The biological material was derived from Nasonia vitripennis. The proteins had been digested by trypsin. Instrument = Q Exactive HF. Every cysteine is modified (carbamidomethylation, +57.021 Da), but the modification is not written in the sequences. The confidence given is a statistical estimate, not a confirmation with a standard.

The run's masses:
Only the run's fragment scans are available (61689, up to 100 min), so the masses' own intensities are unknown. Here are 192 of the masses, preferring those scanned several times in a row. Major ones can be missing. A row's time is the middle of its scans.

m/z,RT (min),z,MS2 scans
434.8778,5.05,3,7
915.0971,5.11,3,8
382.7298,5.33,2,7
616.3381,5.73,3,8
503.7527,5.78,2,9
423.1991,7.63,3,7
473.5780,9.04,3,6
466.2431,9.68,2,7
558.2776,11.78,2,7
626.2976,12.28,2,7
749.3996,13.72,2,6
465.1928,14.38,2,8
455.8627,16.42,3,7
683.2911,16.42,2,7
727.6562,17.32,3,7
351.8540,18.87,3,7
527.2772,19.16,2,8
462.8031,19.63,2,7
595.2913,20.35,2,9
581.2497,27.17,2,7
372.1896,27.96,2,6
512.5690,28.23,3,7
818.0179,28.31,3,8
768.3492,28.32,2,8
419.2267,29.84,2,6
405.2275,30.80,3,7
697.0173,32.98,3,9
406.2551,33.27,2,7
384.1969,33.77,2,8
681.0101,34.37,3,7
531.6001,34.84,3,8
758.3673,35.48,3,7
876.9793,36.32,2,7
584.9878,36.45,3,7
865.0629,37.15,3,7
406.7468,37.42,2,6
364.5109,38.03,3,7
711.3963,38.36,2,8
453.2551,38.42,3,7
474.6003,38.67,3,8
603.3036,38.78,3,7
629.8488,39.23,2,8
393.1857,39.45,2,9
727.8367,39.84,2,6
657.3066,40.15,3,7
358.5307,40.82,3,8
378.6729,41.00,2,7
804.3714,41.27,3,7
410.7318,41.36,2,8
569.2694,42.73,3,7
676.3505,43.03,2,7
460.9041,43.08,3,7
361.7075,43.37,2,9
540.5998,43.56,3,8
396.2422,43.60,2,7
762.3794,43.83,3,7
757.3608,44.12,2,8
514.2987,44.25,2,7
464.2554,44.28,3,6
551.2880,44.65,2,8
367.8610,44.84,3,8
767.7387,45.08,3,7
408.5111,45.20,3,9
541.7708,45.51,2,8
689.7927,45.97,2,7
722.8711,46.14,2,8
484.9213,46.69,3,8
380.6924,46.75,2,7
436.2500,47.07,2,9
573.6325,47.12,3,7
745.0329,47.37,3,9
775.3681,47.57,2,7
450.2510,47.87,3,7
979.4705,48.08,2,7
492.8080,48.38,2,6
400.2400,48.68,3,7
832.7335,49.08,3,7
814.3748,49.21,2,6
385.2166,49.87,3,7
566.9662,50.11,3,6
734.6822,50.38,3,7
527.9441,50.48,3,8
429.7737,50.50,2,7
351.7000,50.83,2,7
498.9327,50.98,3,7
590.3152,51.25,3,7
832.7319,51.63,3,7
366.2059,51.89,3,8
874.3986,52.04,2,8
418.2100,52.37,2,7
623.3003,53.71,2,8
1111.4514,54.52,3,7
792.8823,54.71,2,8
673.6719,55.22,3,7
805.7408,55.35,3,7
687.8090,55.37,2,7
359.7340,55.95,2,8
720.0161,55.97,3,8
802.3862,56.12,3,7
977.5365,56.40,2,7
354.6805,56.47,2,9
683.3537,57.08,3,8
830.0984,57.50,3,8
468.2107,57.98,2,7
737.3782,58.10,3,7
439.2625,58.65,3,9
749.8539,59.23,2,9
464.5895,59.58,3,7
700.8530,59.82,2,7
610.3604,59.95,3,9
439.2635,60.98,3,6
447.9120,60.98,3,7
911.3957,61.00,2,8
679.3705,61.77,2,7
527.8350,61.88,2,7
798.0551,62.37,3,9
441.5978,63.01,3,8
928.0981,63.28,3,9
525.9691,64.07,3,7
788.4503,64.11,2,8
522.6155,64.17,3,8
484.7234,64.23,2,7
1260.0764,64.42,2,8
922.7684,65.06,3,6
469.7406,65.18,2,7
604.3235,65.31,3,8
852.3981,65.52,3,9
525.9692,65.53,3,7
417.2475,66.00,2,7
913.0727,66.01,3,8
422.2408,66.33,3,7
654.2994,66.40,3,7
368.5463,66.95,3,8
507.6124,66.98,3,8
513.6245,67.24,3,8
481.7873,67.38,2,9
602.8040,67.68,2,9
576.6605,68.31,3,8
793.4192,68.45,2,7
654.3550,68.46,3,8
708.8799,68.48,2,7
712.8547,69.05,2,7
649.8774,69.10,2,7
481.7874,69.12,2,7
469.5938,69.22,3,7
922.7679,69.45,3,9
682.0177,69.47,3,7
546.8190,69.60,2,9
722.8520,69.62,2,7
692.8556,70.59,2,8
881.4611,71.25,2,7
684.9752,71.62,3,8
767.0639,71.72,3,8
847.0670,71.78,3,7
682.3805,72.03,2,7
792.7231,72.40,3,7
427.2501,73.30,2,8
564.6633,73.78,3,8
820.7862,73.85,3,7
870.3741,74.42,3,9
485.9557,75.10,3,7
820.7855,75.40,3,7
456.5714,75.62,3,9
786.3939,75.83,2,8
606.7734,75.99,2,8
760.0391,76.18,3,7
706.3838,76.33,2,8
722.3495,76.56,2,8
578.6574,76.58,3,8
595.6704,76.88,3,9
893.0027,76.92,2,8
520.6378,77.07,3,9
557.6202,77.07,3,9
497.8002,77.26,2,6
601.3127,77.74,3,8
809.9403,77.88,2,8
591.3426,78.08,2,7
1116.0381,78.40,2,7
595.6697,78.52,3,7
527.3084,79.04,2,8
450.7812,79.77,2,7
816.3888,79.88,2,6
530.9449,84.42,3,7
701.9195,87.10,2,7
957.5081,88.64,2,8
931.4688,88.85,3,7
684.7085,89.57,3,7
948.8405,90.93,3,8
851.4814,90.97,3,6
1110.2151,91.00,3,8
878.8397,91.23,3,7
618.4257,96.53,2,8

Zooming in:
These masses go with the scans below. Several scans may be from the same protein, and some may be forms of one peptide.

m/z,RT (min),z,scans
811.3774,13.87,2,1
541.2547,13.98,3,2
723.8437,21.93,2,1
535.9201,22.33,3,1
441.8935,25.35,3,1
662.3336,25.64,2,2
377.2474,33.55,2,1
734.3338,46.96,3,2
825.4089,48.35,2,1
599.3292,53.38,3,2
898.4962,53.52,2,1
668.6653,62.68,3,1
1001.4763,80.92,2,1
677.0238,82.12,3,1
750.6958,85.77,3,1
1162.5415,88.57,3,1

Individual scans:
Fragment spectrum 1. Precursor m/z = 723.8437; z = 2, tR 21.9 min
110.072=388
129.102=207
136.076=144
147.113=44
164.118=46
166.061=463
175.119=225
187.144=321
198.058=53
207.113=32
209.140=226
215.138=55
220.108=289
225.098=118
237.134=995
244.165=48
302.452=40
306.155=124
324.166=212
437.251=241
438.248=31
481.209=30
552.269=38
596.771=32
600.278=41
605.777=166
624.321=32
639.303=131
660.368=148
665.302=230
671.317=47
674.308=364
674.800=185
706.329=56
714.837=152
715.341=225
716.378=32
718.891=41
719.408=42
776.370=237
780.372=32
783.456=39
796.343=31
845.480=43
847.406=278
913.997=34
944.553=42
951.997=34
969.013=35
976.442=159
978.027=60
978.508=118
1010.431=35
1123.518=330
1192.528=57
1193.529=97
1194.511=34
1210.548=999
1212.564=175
First choice: VHSFEAHSDYVR
P(correct): 99%
Peak annotations: 110.07 H immonium | 136.08 Y immonium | 175.12 y1+ | 209.14 a2+ | 225.10 internal-HS | 237.13 b2+ | 306.16 b3-H2O+ | 324.17 b3+ | 437.25 y3+ | 596.77 y10-H2O++ | 600.28 b5+ | 605.78 y10++ | 639.30 y5+ | 665.30 y11-H2O++ | 671.32 b6+ | 674.31 y11++ | 714.84 precursor-H2O++ | 715.34 precursor-H2O++ iso1 | 776.37 y6+ | 847.41 y7+ | 976.44 y8+ | 1010.43 b9+ | 1123.52 y9+ | 1192.53 y10-H2O+ | 1193.53 y10-NH3+ | 1210.55 y10+

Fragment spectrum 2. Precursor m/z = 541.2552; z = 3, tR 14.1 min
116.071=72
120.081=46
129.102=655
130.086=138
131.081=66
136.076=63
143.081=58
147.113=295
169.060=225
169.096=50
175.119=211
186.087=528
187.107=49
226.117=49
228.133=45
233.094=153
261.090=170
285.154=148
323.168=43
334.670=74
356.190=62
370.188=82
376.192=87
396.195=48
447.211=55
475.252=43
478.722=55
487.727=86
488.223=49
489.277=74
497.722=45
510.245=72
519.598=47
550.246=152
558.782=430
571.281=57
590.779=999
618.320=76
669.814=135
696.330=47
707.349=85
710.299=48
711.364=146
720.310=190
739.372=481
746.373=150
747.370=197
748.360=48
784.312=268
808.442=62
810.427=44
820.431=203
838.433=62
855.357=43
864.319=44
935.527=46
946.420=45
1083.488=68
First choice: VGREEPAVSM[+15.9949]DSSGGK
P(correct): 90%
Peak annotations: 129.10 a2+ | 130.09 y1-NH3+ | 131.08 y3++ | 147.11 y1+ | 187.11 y2-NH3+ | 334.67 b6++ | 370.19 b7++ | 550.25 y6+ | 571.28 b5+ | 720.31 y8-CH4SO+ | 739.37 b7+ | 784.31 y8+ | 820.43 b8-H2O+ | 838.43 b8+

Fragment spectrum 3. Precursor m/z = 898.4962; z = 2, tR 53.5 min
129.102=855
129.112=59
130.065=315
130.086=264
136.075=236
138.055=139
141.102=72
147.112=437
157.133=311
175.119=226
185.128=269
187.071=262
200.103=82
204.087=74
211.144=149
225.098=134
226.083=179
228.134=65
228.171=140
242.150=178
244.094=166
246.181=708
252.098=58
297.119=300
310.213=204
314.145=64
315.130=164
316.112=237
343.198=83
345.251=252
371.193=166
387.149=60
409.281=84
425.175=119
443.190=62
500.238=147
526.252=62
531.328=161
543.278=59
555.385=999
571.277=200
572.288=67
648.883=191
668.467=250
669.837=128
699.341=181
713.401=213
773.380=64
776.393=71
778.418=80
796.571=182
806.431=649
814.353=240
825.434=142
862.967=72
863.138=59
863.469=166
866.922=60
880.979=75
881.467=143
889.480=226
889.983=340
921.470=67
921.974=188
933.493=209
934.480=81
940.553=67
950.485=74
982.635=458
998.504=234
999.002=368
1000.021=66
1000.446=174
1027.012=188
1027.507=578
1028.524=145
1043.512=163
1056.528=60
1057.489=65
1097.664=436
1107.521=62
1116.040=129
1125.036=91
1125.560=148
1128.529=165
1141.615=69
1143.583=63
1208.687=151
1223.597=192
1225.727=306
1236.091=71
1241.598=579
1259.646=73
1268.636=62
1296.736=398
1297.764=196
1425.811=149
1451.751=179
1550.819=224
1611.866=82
First choice: ALGEEAQDGEKLPLVVK
P(correct): 99%
Peak annotations: 129.10 y1-H2O+ | 130.09 y1-NH3+ | 147.11 y1+ | 157.13 a2+ | 185.13 b2+ | 187.07 internal-GE | 200.10 internal-AQ | 211.14 internal-LP | 228.17 y2-H2O+ | 242.15 b3+ | 244.09 internal-QD | 246.18 y2+ | 310.21 internal-PLV | 315.13 internal-AQD | 316.11 internal-GEE | 343.20 a4+ | 345.25 y3+ | 371.19 b4+ | 387.15 internal-GEEA | 409.28 internal-PLVV | 500.24 b5+ | 543.28 a6+ | 555.39 y5+ | 571.28 b6+ | 648.88 y12++ | 668.47 y6+ | 669.84 b13++ | 699.34 b7+ | 713.40 y13++ | 796.57 y7+ | 806.43 y15++ | 814.35 b8+ | 825.43 b16++ | 862.97 y16++ | 889.48 precursor-H2O++ | 889.98 precursor-NH3++ | 982.64 y9+ | 1097.66 y10+ | 1128.53 b11+ | 1208.69 y11-NH3+ | 1223.60 b12-H2O+ | 1225.73 y11+ | 1241.60 b12+ | 1296.74 y12+ | 1425.81 y13+ | 1451.75 b14+ | 1550.82 b15+ | 1611.87 y15+

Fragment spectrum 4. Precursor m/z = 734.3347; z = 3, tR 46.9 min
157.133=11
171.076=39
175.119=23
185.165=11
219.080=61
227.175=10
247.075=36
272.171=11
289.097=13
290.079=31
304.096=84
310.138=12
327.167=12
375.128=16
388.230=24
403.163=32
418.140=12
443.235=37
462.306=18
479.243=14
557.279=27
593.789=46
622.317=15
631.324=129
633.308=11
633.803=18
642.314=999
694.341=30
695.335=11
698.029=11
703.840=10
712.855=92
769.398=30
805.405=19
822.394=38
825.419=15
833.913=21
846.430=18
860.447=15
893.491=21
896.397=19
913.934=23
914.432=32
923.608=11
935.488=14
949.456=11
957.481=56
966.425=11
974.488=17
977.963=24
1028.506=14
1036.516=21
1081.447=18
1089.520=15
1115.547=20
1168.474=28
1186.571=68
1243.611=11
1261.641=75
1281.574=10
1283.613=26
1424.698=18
First choice: DMGACEIYPQTIQHNPNGR
P(correct): 99%
Peak annotations: 175.12 y1+ | 219.08 a2+ | 247.08 b2+ | 289.10 internal-GAC | 304.10 b3+ | 327.17 internal-PQT | 375.13 b4+ | 403.16 internal-CEI | 418.14 internal-GACE | 443.24 y4+ | 557.28 y5+ | 622.32 y11-H2O++ | 631.32 y11++ | 633.31 y16+++ | 694.34 y6+ | 703.84 y12-H2O++ | 712.86 y12++ | 769.40 y13++ | 822.39 y7+ | 833.91 y14++ | 913.93 y15++ | 914.43 y15++ iso1 | 935.49 y8+ | 949.46 y16++ | 977.96 y17++ | 1036.52 y9+ | 1261.64 y11+ | 1424.70 y12+
Looks chimeric with: LAPPDQLTEDNVR (2+), giving 388.23 y3+ | 846.43 y7+ | 974.49 y8+ | 1089.52 y9+ | 1186.57 y10+

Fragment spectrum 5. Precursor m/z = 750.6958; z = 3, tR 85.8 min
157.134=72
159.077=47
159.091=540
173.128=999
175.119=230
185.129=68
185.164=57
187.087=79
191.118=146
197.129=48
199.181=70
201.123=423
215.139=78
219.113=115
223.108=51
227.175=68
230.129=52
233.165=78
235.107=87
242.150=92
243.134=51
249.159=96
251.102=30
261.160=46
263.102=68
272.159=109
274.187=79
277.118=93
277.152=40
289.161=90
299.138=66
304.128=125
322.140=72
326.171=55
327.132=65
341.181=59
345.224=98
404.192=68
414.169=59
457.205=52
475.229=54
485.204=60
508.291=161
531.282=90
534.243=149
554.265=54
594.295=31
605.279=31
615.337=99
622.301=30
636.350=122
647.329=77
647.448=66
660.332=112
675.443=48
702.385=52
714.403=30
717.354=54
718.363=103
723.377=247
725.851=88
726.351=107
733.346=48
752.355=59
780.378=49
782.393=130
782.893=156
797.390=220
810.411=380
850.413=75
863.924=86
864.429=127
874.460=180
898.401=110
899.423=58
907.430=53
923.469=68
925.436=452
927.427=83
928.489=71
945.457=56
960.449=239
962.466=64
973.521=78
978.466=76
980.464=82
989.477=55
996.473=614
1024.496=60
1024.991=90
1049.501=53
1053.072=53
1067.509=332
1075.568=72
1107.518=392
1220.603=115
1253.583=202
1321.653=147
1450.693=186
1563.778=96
First choice: AFGQAFEFVWAADSSQYAVR
P(correct): 99%
Peak annotations: 159.09 W immonium | 175.12 y1+ | 191.12 a2+ | 219.11 b2+ | 274.19 y2+ | 345.22 y3+ | 404.19 b4+ | 475.23 b5+ | 508.29 y4+ | 622.30 b6+ | 636.35 y5+ | 723.38 y6+ | 810.41 y7+ | 898.40 b8+ | 907.43 y8-H2O+ | 925.44 y8+ | 978.47 y9-H2O+ | 996.47 y9+ | 1049.50 y10-H2O+ | 1067.51 y10+ | 1253.58 y11+

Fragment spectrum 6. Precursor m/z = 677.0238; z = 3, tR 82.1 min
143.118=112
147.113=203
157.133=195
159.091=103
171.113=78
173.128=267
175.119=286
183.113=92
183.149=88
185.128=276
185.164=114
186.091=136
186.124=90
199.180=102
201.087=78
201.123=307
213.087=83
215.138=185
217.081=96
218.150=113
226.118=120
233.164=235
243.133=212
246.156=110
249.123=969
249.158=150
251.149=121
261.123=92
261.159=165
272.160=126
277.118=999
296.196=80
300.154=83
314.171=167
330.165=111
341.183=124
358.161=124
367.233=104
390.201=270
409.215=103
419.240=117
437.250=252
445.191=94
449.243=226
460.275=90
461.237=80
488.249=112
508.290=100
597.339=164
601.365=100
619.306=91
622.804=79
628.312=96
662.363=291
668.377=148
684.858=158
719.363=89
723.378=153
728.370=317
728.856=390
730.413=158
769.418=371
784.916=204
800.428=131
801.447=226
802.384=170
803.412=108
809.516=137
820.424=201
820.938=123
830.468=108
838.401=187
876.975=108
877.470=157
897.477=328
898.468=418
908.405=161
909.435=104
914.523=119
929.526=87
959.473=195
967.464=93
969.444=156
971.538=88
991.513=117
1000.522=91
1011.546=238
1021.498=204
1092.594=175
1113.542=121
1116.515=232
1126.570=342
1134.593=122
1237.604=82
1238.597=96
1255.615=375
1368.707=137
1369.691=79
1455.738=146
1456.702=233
First choice: FELALSLEDLETAHELAK
P(correct): 99%
Peak annotations: 147.11 y1+ | 201.12 y2-NH3+ | 218.15 y2+ | 249.12 a2+ | 272.16 internal-ALS | 277.12 b2+ | 314.17 internal-ELA | 330.17 internal-SLE | 358.16 internal-LED | 390.20 b3+ | 445.19 internal-SLED | 460.28 y4+ | 461.24 b4+ | 597.34 y5+ | 619.31 y11-H2O++ | 628.31 y11++ | 668.38 y6+ | 684.86 y12++ | 719.36 y13-H2O++ | 728.37 y13++ | 769.42 y7+ | 784.92 y14++ | 820.42 y15++ | 876.98 y16++ | 877.47 y16++ iso1 | 898.47 y8+ | 1011.55 y9+ | 1126.57 y10+ | 1237.60 y11-H2O+ | 1238.60 y11-NH3+ | 1255.62 y11+ | 1368.71 y12+ | 1455.74 y13+

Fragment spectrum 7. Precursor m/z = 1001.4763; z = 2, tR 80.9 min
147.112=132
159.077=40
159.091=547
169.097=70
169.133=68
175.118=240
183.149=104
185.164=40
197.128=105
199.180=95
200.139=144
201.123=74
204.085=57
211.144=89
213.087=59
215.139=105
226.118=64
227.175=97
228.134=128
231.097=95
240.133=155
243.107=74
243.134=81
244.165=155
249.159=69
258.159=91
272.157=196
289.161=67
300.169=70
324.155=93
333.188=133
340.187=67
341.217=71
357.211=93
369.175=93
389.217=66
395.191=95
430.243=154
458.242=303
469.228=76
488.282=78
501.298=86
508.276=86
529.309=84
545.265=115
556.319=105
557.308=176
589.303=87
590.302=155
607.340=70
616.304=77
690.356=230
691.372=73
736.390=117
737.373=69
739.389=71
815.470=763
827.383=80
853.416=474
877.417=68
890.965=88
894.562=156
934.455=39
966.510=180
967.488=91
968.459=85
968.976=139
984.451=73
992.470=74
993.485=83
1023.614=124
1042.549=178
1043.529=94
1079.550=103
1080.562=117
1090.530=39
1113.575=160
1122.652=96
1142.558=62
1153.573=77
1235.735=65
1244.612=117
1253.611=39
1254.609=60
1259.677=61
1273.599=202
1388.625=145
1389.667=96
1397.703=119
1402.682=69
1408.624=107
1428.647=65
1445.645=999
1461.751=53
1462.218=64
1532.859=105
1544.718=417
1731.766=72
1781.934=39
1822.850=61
First choice: TGLWVGDCFIYTNSVNR
P(correct): 99%
Peak annotations: 159.08 b2+ | 159.09 W immonium | 175.12 y1+ | 244.17 a3+ | 272.16 b3+ | 289.16 y2+ | 430.24 a4+ | 458.24 b4+ | 557.31 b5+ | 589.30 y5+ | 690.36 y6+ | 853.42 y7+ | 966.51 y8+ | 992.47 precursor-H2O++ | 1113.58 y9+ | 1273.60 y10+ | 1388.63 y11+ | 1445.65 y12+ | 1544.72 y13+

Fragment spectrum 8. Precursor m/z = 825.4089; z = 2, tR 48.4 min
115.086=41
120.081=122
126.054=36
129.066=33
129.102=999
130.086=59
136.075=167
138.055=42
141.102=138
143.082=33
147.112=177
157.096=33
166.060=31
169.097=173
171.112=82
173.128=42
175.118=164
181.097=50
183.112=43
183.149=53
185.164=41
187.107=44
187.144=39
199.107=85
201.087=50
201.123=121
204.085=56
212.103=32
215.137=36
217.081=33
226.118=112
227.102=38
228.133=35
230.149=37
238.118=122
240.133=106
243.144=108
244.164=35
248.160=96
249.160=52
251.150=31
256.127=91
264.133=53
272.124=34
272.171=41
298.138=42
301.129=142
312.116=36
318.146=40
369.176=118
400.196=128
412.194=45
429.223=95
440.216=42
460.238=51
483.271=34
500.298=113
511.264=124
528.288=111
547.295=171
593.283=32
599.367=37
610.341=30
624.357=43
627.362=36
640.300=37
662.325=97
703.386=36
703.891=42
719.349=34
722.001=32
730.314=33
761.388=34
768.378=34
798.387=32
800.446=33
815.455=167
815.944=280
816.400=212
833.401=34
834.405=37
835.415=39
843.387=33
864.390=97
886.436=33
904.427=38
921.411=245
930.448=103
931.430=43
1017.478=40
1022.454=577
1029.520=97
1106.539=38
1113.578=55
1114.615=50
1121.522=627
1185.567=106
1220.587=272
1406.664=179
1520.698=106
First choice: KNWVVTGSDDMQIR via the M+1 peak
P(correct): 99%
Peak annotations: 175.12 y1+ | 226.12 b2-NH3+ | 243.14 b2+ | 400.20 internal-NWV | 412.19 b3-NH3+ | 429.22 b3+ | 500.30 a4+ | 511.26 b4-NH3+ | 528.29 b4+ | 547.30 y4+ | 599.37 a5+ | 627.36 b5+ | 662.33 y5+ | 816.40 precursor-NH3++ | 864.39 y7+ | 921.41 y8+ | 1022.45 y9+ | 1121.52 y10+ | 1220.59 y11+ | 1406.66 y12+ | 1520.70 y13+

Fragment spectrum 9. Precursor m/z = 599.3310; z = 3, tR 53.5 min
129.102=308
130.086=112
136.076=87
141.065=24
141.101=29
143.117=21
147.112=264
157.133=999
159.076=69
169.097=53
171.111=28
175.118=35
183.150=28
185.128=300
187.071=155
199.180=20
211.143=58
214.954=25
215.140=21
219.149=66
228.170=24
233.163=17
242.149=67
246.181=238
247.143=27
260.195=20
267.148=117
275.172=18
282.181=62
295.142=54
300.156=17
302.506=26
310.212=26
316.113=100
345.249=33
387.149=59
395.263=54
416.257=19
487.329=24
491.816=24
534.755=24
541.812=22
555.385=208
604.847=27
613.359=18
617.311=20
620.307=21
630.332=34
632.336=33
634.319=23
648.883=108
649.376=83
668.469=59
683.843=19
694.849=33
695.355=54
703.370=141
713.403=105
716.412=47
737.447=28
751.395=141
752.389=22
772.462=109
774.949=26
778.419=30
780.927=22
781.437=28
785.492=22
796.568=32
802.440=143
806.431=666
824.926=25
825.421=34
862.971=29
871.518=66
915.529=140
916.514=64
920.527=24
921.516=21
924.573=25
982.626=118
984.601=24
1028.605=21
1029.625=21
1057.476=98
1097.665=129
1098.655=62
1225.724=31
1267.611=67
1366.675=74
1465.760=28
Same neutral mass as scan 3, in a different charge state and at about the same time. Shared peaks include scan 3's y5+, y6+, y7+, y9+, y12++, y13++, y15++ and y16++.
First choice: ALGEEAQDGEKLPLVVK
P(correct): 99%
Peak annotations: 129.10 y1-H2O+ | 130.09 y1-NH3+ | 143.12 internal-LG-CO | 147.11 y1+ | 157.13 a2+ | 159.08 internal-GE-CO | 171.11 internal-LG | 183.15 internal-LP-CO | 185.13 b2+ | 187.07 internal-GE | 211.14 internal-LP | 228.17 y2-H2O+ | 242.15 b3+ | 246.18 y2+ | 300.16 internal-LGE | 310.21 internal-PLV | 316.11 internal-GEE | 345.25 y3+ | 387.15 internal-GEEA | 491.82 y9++ | 555.39 y5+ | 604.85 y11-NH3++ | 613.36 y11++ | 648.88 y12++ | 668.47 y6+ | 713.40 y13++ | 796.57 y7+ | 806.43 y15++ | 862.97 y16++ | 982.63 y9+

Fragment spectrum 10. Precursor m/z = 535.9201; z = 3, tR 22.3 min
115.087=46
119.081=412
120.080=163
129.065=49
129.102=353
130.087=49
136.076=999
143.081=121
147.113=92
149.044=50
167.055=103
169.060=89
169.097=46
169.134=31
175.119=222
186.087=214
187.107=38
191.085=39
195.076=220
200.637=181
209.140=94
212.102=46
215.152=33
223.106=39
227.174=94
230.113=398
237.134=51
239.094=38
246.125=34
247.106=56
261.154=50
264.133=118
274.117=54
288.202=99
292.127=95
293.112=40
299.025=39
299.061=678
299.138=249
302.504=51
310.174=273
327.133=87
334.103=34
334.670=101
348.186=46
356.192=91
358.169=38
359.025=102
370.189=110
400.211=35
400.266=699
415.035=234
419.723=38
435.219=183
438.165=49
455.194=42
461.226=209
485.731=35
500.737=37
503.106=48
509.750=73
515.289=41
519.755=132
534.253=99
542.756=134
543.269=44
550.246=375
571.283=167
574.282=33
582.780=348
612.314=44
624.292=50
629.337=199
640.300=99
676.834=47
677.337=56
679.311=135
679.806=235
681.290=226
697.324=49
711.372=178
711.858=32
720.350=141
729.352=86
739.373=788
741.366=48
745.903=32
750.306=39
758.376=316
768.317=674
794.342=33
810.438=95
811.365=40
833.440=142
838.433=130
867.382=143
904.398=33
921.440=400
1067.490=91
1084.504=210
Compared with scan 2, the neutral mass is about 16.01 Da lighter. The peaks in common include that scan's b5+, b6++, b7+, b7++, b8+, y1+ and y6+. Shifted by that mass: scan 2's y8+ to 768.32.
First choice: VGREEPAVSMDSSGGK
P(correct): 90%
Peak annotations: 129.10 a2+ | 130.09 y1-NH3+ | 147.11 y1+ | 187.11 y2-NH3+ | 261.15 y3+ | 334.10 internal-SMD | 334.67 b6++ | 348.19 y4+ | 370.19 b7++ | 419.72 b8++ | 435.22 y5+ | 519.76 b10-H2O++ | 550.25 y6+ | 571.28 b5+ | 681.29 y7+ | 711.37 a7+ | 739.37 b7+ | 750.31 y8-H2O+ | 768.32 y8+ | 838.43 b8+ | 867.38 y9+
Looks chimeric with: TQQYYYENDPKR (3+), giving 175.12 y1+ | 230.11 b2+ | 358.17 b3+ | 400.27 y3+ | 515.29 y4+ | 629.34 y5+ | 758.38 y6+ | 921.44 y7+ | 1084.50 y8+

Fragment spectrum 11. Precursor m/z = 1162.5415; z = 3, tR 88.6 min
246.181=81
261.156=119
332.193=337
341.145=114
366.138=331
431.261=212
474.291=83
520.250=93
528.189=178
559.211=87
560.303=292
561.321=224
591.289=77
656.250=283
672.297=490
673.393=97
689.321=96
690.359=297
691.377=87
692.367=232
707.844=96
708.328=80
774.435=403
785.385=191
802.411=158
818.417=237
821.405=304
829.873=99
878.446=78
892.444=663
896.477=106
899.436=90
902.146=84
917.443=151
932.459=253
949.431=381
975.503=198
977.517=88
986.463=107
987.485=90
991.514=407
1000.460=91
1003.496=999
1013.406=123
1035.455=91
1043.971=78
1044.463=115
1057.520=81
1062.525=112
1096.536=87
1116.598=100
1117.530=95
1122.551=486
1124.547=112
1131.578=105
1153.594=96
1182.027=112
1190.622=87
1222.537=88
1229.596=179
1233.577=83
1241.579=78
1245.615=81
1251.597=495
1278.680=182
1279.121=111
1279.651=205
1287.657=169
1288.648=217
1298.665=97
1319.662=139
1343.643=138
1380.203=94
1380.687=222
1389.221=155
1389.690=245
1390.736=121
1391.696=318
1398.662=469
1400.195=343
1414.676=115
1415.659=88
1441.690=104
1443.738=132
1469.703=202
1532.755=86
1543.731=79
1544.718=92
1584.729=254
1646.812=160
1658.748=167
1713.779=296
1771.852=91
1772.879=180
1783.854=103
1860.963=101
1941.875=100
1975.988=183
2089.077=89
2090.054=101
First choice: YRAEAVQNAPENAEDIEDAFEMVAEMSEVVK via the M+1 peak
P(correct): 99%
Peak annotations: 246.18 y2+ | 341.15 internal-PEN | 474.29 y4+ | 520.25 b4+ | 561.32 y5+ | 591.29 b5+ | 656.25 internal-PENAED | 690.36 b6+ | 692.37 y6+ | 707.84 b13++ | 818.42 b7+ | 821.41 y7+ | 829.87 b15++ | 892.44 y8+ | 932.46 b8+ | 975.50 a9+ | 986.46 b9-NH3+ | 991.51 y9+ | 1003.50 b9+ | 1035.46 b19-NH3++ | 1043.97 b19++ | 1122.55 y10+ | 1182.03 b21++ | 1229.60 b11+ | 1233.58 y11-H2O+ | 1251.60 y11+ | 1343.64 b12+ | 1398.66 y12+ | 1414.68 b13+ | 1469.70 y13+ | 1543.73 b14+ | 1584.73 y14+ | 1658.75 b15+ | 1713.78 y15+ | 1771.85 b16+ | 1941.88 y17+

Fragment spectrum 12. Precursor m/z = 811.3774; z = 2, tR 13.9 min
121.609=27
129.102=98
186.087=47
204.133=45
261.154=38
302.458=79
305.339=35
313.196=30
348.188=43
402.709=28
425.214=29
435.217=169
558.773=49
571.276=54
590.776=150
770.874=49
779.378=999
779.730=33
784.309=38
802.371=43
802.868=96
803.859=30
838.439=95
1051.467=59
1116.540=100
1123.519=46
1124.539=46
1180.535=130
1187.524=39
The same neutral mass as scan 2, at another charge and at about the same time. Recurring here: scan 2's b5+, b8+ and y8+.
First choice: VGREEPAVSM[+15.9949]DSSGGK
P(correct): 99%
Peak annotations: 129.10 a2+ | 204.13 y2+ | 261.15 y3+ | 313.20 b3+ | 348.19 y4+ | 425.21 b4-NH3+ | 435.22 y5+ | 571.28 b5+ | 779.38 precursor-CH4SO++ | 784.31 y8+ | 802.37 precursor-H2O++ | 802.87 precursor-NH3++ | 838.44 b8+ | 1051.47 y11+ | 1187.52 b11+

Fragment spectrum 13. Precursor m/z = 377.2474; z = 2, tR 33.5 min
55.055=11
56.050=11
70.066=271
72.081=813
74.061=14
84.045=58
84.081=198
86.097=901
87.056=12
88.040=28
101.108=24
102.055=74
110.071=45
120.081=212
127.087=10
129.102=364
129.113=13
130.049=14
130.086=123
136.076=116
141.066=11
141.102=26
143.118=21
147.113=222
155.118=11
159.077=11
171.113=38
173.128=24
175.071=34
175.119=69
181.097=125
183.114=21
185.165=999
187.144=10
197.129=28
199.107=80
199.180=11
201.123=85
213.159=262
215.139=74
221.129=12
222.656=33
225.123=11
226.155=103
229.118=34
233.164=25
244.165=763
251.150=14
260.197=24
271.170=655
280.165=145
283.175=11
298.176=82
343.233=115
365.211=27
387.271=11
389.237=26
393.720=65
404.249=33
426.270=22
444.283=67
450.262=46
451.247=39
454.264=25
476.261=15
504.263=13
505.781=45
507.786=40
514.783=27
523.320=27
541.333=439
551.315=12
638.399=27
First choice: VLPTVPK
P(correct): 95%
Peak annotations: 70.07 P immonium | 72.08 V immonium | 74.06 T immonium | 84.08 K-NH3 immonium | 86.10 L/I immonium | 101.11 K immonium | 129.10 y1-H2O+ | 130.09 y1-NH3+ | 147.11 y1+ | 171.11 internal-PT-CO | 173.13 internal-TV-CO | 181.10 internal-PT-H2O | 183.11 internal-TV-H2O | 185.17 a2+ | 197.13 internal-VP | 199.11 internal-PT | 201.12 internal-TV | 213.16 b2+ | 226.16 y2-H2O+ | 244.17 y2+ | 271.17 y5++ | 280.17 internal-PTV-H2O | 298.18 internal-PTV | 343.23 y3+ | 426.27 y4-H2O+ | 444.28 y4+ | 523.32 y5-H2O+ | 541.33 y5+

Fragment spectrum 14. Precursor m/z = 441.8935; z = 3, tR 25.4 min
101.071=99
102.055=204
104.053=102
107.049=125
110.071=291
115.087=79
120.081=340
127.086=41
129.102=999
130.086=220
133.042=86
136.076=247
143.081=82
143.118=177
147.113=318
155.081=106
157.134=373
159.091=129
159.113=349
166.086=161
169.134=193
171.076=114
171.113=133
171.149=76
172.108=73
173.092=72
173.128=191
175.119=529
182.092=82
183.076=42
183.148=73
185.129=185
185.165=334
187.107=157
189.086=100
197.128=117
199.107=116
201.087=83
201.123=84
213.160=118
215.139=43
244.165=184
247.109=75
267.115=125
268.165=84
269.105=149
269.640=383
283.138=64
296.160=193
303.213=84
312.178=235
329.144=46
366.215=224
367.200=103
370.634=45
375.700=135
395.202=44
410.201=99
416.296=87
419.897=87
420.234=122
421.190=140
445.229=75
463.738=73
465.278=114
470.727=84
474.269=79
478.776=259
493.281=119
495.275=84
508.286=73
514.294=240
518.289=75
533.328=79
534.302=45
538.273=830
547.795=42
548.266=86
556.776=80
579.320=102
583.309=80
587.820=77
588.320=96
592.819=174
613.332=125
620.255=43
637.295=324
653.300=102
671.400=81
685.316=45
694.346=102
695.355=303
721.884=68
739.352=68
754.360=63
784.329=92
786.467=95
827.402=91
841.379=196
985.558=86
First choice: QALAVSTDPEHR
P(correct): 99%
Peak annotations: 101.07 a1+ | 102.06 E immonium | 110.07 H immonium | 172.11 a2+ | 175.12 y1+ | 182.09 b2-H2O+ | 183.08 b2-NH3+ | 269.64 y4++ | 296.16 b3-NH3+ | 312.18 y2+ | 366.22 b4-H2O+ | 367.20 b4-NH3+ | 421.19 y7++ | 465.28 b5-H2O+ | 470.73 y8++ | 538.27 y4+ | 653.30 y5+ | 841.38 y7+

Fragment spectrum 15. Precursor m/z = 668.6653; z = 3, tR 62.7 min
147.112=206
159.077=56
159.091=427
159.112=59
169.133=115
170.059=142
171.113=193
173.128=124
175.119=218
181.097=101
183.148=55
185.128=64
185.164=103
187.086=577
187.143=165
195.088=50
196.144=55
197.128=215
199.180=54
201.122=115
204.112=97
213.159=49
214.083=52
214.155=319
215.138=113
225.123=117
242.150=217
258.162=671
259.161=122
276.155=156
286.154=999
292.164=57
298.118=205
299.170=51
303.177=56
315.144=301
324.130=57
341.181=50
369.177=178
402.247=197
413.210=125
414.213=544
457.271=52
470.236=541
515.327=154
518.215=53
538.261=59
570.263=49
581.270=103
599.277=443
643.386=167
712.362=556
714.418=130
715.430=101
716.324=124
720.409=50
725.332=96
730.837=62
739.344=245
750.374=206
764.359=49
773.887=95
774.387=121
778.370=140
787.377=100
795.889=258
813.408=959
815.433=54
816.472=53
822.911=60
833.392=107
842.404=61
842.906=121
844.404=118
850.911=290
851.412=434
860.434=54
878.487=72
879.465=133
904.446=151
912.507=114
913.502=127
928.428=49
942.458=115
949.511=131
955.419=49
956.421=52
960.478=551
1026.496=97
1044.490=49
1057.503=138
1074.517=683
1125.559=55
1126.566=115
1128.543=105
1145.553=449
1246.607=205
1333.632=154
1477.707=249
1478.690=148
First choice: VWQLGSSTANFTLEGHEK
P(correct): 99%
Peak annotations: 147.11 y1+ | 159.09 W immonium | 171.11 internal-LG | 187.14 internal-TL-CO | 197.13 internal-TL-H2O | 214.16 internal-QL-CO | 215.14 internal-TL | 242.15 internal-QL | 258.16 a2+ | 276.16 y2+ | 286.15 b2+ | 299.17 internal-QLG | 315.14 internal-WQ | 324.13 internal-EGH | 413.21 y3+ | 414.21 b3+ | 470.24 y4+ | 581.27 y5-H2O+ | 599.28 y5+ | 712.36 y6+ | 730.84 y14-NH3++ | 739.34 y14++ | 787.38 y15-NH3++ | 795.89 y15++ | 813.41 y7+ | 842.40 b8-NH3+ | 850.91 y16-H2O++ | 851.41 y16-NH3++ | 942.46 y8-H2O+ | 960.48 y8+ | 1026.50 b10-H2O+ | 1074.52 y9+ | 1145.55 y10+ | 1246.61 y11+ | 1333.63 y12+
Looks chimeric with: GHVFEEQQVAGTPMFVVK (3+), giving 195.09 b2+ | 570.26 b5+ | 720.41 y6+ | 949.51 y9+ | 955.42 b8+

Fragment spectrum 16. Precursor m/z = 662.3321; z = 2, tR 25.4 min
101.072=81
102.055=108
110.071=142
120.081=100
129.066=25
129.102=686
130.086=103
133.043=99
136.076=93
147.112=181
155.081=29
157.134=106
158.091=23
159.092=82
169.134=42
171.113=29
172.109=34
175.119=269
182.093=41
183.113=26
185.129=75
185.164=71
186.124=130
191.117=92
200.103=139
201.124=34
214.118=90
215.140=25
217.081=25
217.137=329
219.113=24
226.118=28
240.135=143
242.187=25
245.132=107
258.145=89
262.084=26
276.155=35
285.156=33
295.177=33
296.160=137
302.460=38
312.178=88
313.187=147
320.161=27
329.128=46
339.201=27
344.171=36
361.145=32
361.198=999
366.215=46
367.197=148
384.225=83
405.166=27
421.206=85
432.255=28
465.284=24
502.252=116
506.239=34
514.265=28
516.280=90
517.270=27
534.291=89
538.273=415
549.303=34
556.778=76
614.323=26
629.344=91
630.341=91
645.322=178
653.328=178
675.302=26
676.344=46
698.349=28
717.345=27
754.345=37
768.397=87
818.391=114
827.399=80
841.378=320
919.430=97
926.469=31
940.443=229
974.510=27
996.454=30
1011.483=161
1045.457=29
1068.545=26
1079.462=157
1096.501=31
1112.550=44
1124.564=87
Same neutral mass as scan 14, at another charge and at about the same time. The peaks in common include that scan's y1+, y2+, y4+ and y7+.
First choice: QALAVSTDPEHR
P(correct): 90%
Peak annotations: 101.07 a1+ | 102.06 E immonium | 110.07 H immonium | 158.09 y1-NH3+ | 172.11 a2+ | 175.12 y1+ | 182.09 b2-H2O+ | 200.10 b2+ | 240.14 internal-AVS-H2O | 258.15 internal-AVS | 295.18 b3-H2O+ | 296.16 b3-NH3+ | 312.18 y2+ | 313.19 b3+ | 366.22 b4-H2O+ | 367.20 b4-NH3+ | 384.23 b4+ | 465.28 b5-H2O+ | 506.24 y9++ | 538.27 y4+ | 653.33 precursor-H2O++ | 754.35 y6+ | 841.38 y7+ | 940.44 y8+ | 1011.48 y9+ | 1124.56 y10+
Looks chimeric with: MLCTTTNPEEK (2+), giving 147.11 y1+ | 245.13 b2+ | 276.16 y2+ | 502.25 y4+ | 717.35 y6+ | 818.39 y7+ | 919.43 y8+ | 1079.46 y9+

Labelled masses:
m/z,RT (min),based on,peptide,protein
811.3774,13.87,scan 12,VGREEPAVSM[+15.9949]DSSGGK,Coatomer subunit beta' (A0A7M7PV02)
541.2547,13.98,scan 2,VGREEPAVSM[+15.9949]DSSGGK,Coatomer subunit beta' (A0A7M7PV02)
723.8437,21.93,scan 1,VHSFEAHSDYVR,Coatomer subunit beta' (A0A7M7PV02)
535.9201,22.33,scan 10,VGREEPAVSMDSSGGK,Coatomer subunit beta' (A0A7M7PV02)
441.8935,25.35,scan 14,QALAVSTDPEHR,Coatomer subunit beta' (A0A7M7PV02)
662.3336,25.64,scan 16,QALAVSTDPEHR,Coatomer subunit beta' (A0A7M7PV02)
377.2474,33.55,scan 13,VLPTVPK,Coatomer subunit beta' (A0A7M7PV02)
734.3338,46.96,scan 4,DMGACEIYPQTIQHNPNGR,Coatomer subunit beta' (A0A7M7PV02)
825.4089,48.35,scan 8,KNWVVTGSDDMQIR via the M+1 peak,Coatomer subunit beta' (A0A7M7PV02)
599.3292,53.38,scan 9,ALGEEAQDGEKLPLVVK,Coatomer subunit beta' (A0A7M7PV02)
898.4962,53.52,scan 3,ALGEEAQDGEKLPLVVK,Coatomer subunit beta' (A0A7M7PV02)
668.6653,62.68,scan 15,VWQLGSSTANFTLEGHEK,Coatomer subunit beta' (A0A7M7PV02)
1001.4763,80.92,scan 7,TGLWVGDCFIYTNSVNR,Coatomer subunit beta' (A0A7M7PV02)
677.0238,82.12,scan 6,FELALSLEDLETAHELAK,Coatomer subunit beta' (A0A7M7PV02)
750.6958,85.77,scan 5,AFGQAFEFVWAADSSQYAVR,Coatomer subunit beta' (A0A7M7PV02)
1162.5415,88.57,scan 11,YRAEAVQNAPENAEDIEDAFEMVAEMSEVVK via the M+1 peak,Coatomer subunit beta' (A0A7M7PV02)

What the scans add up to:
- Scans 1, 2, 3, 4, 5, 6, 7, 8, 9, 10, 11, 12, 13, 14, 15 and 16: 12 peptides of Coatomer subunit beta' (A0A7M7PV02). These scans cover residues 69-82, 92-103, 169-186, 299-314, 330-365, 387-406, 490-537, 604-610 and 628-657 of its 932 residues.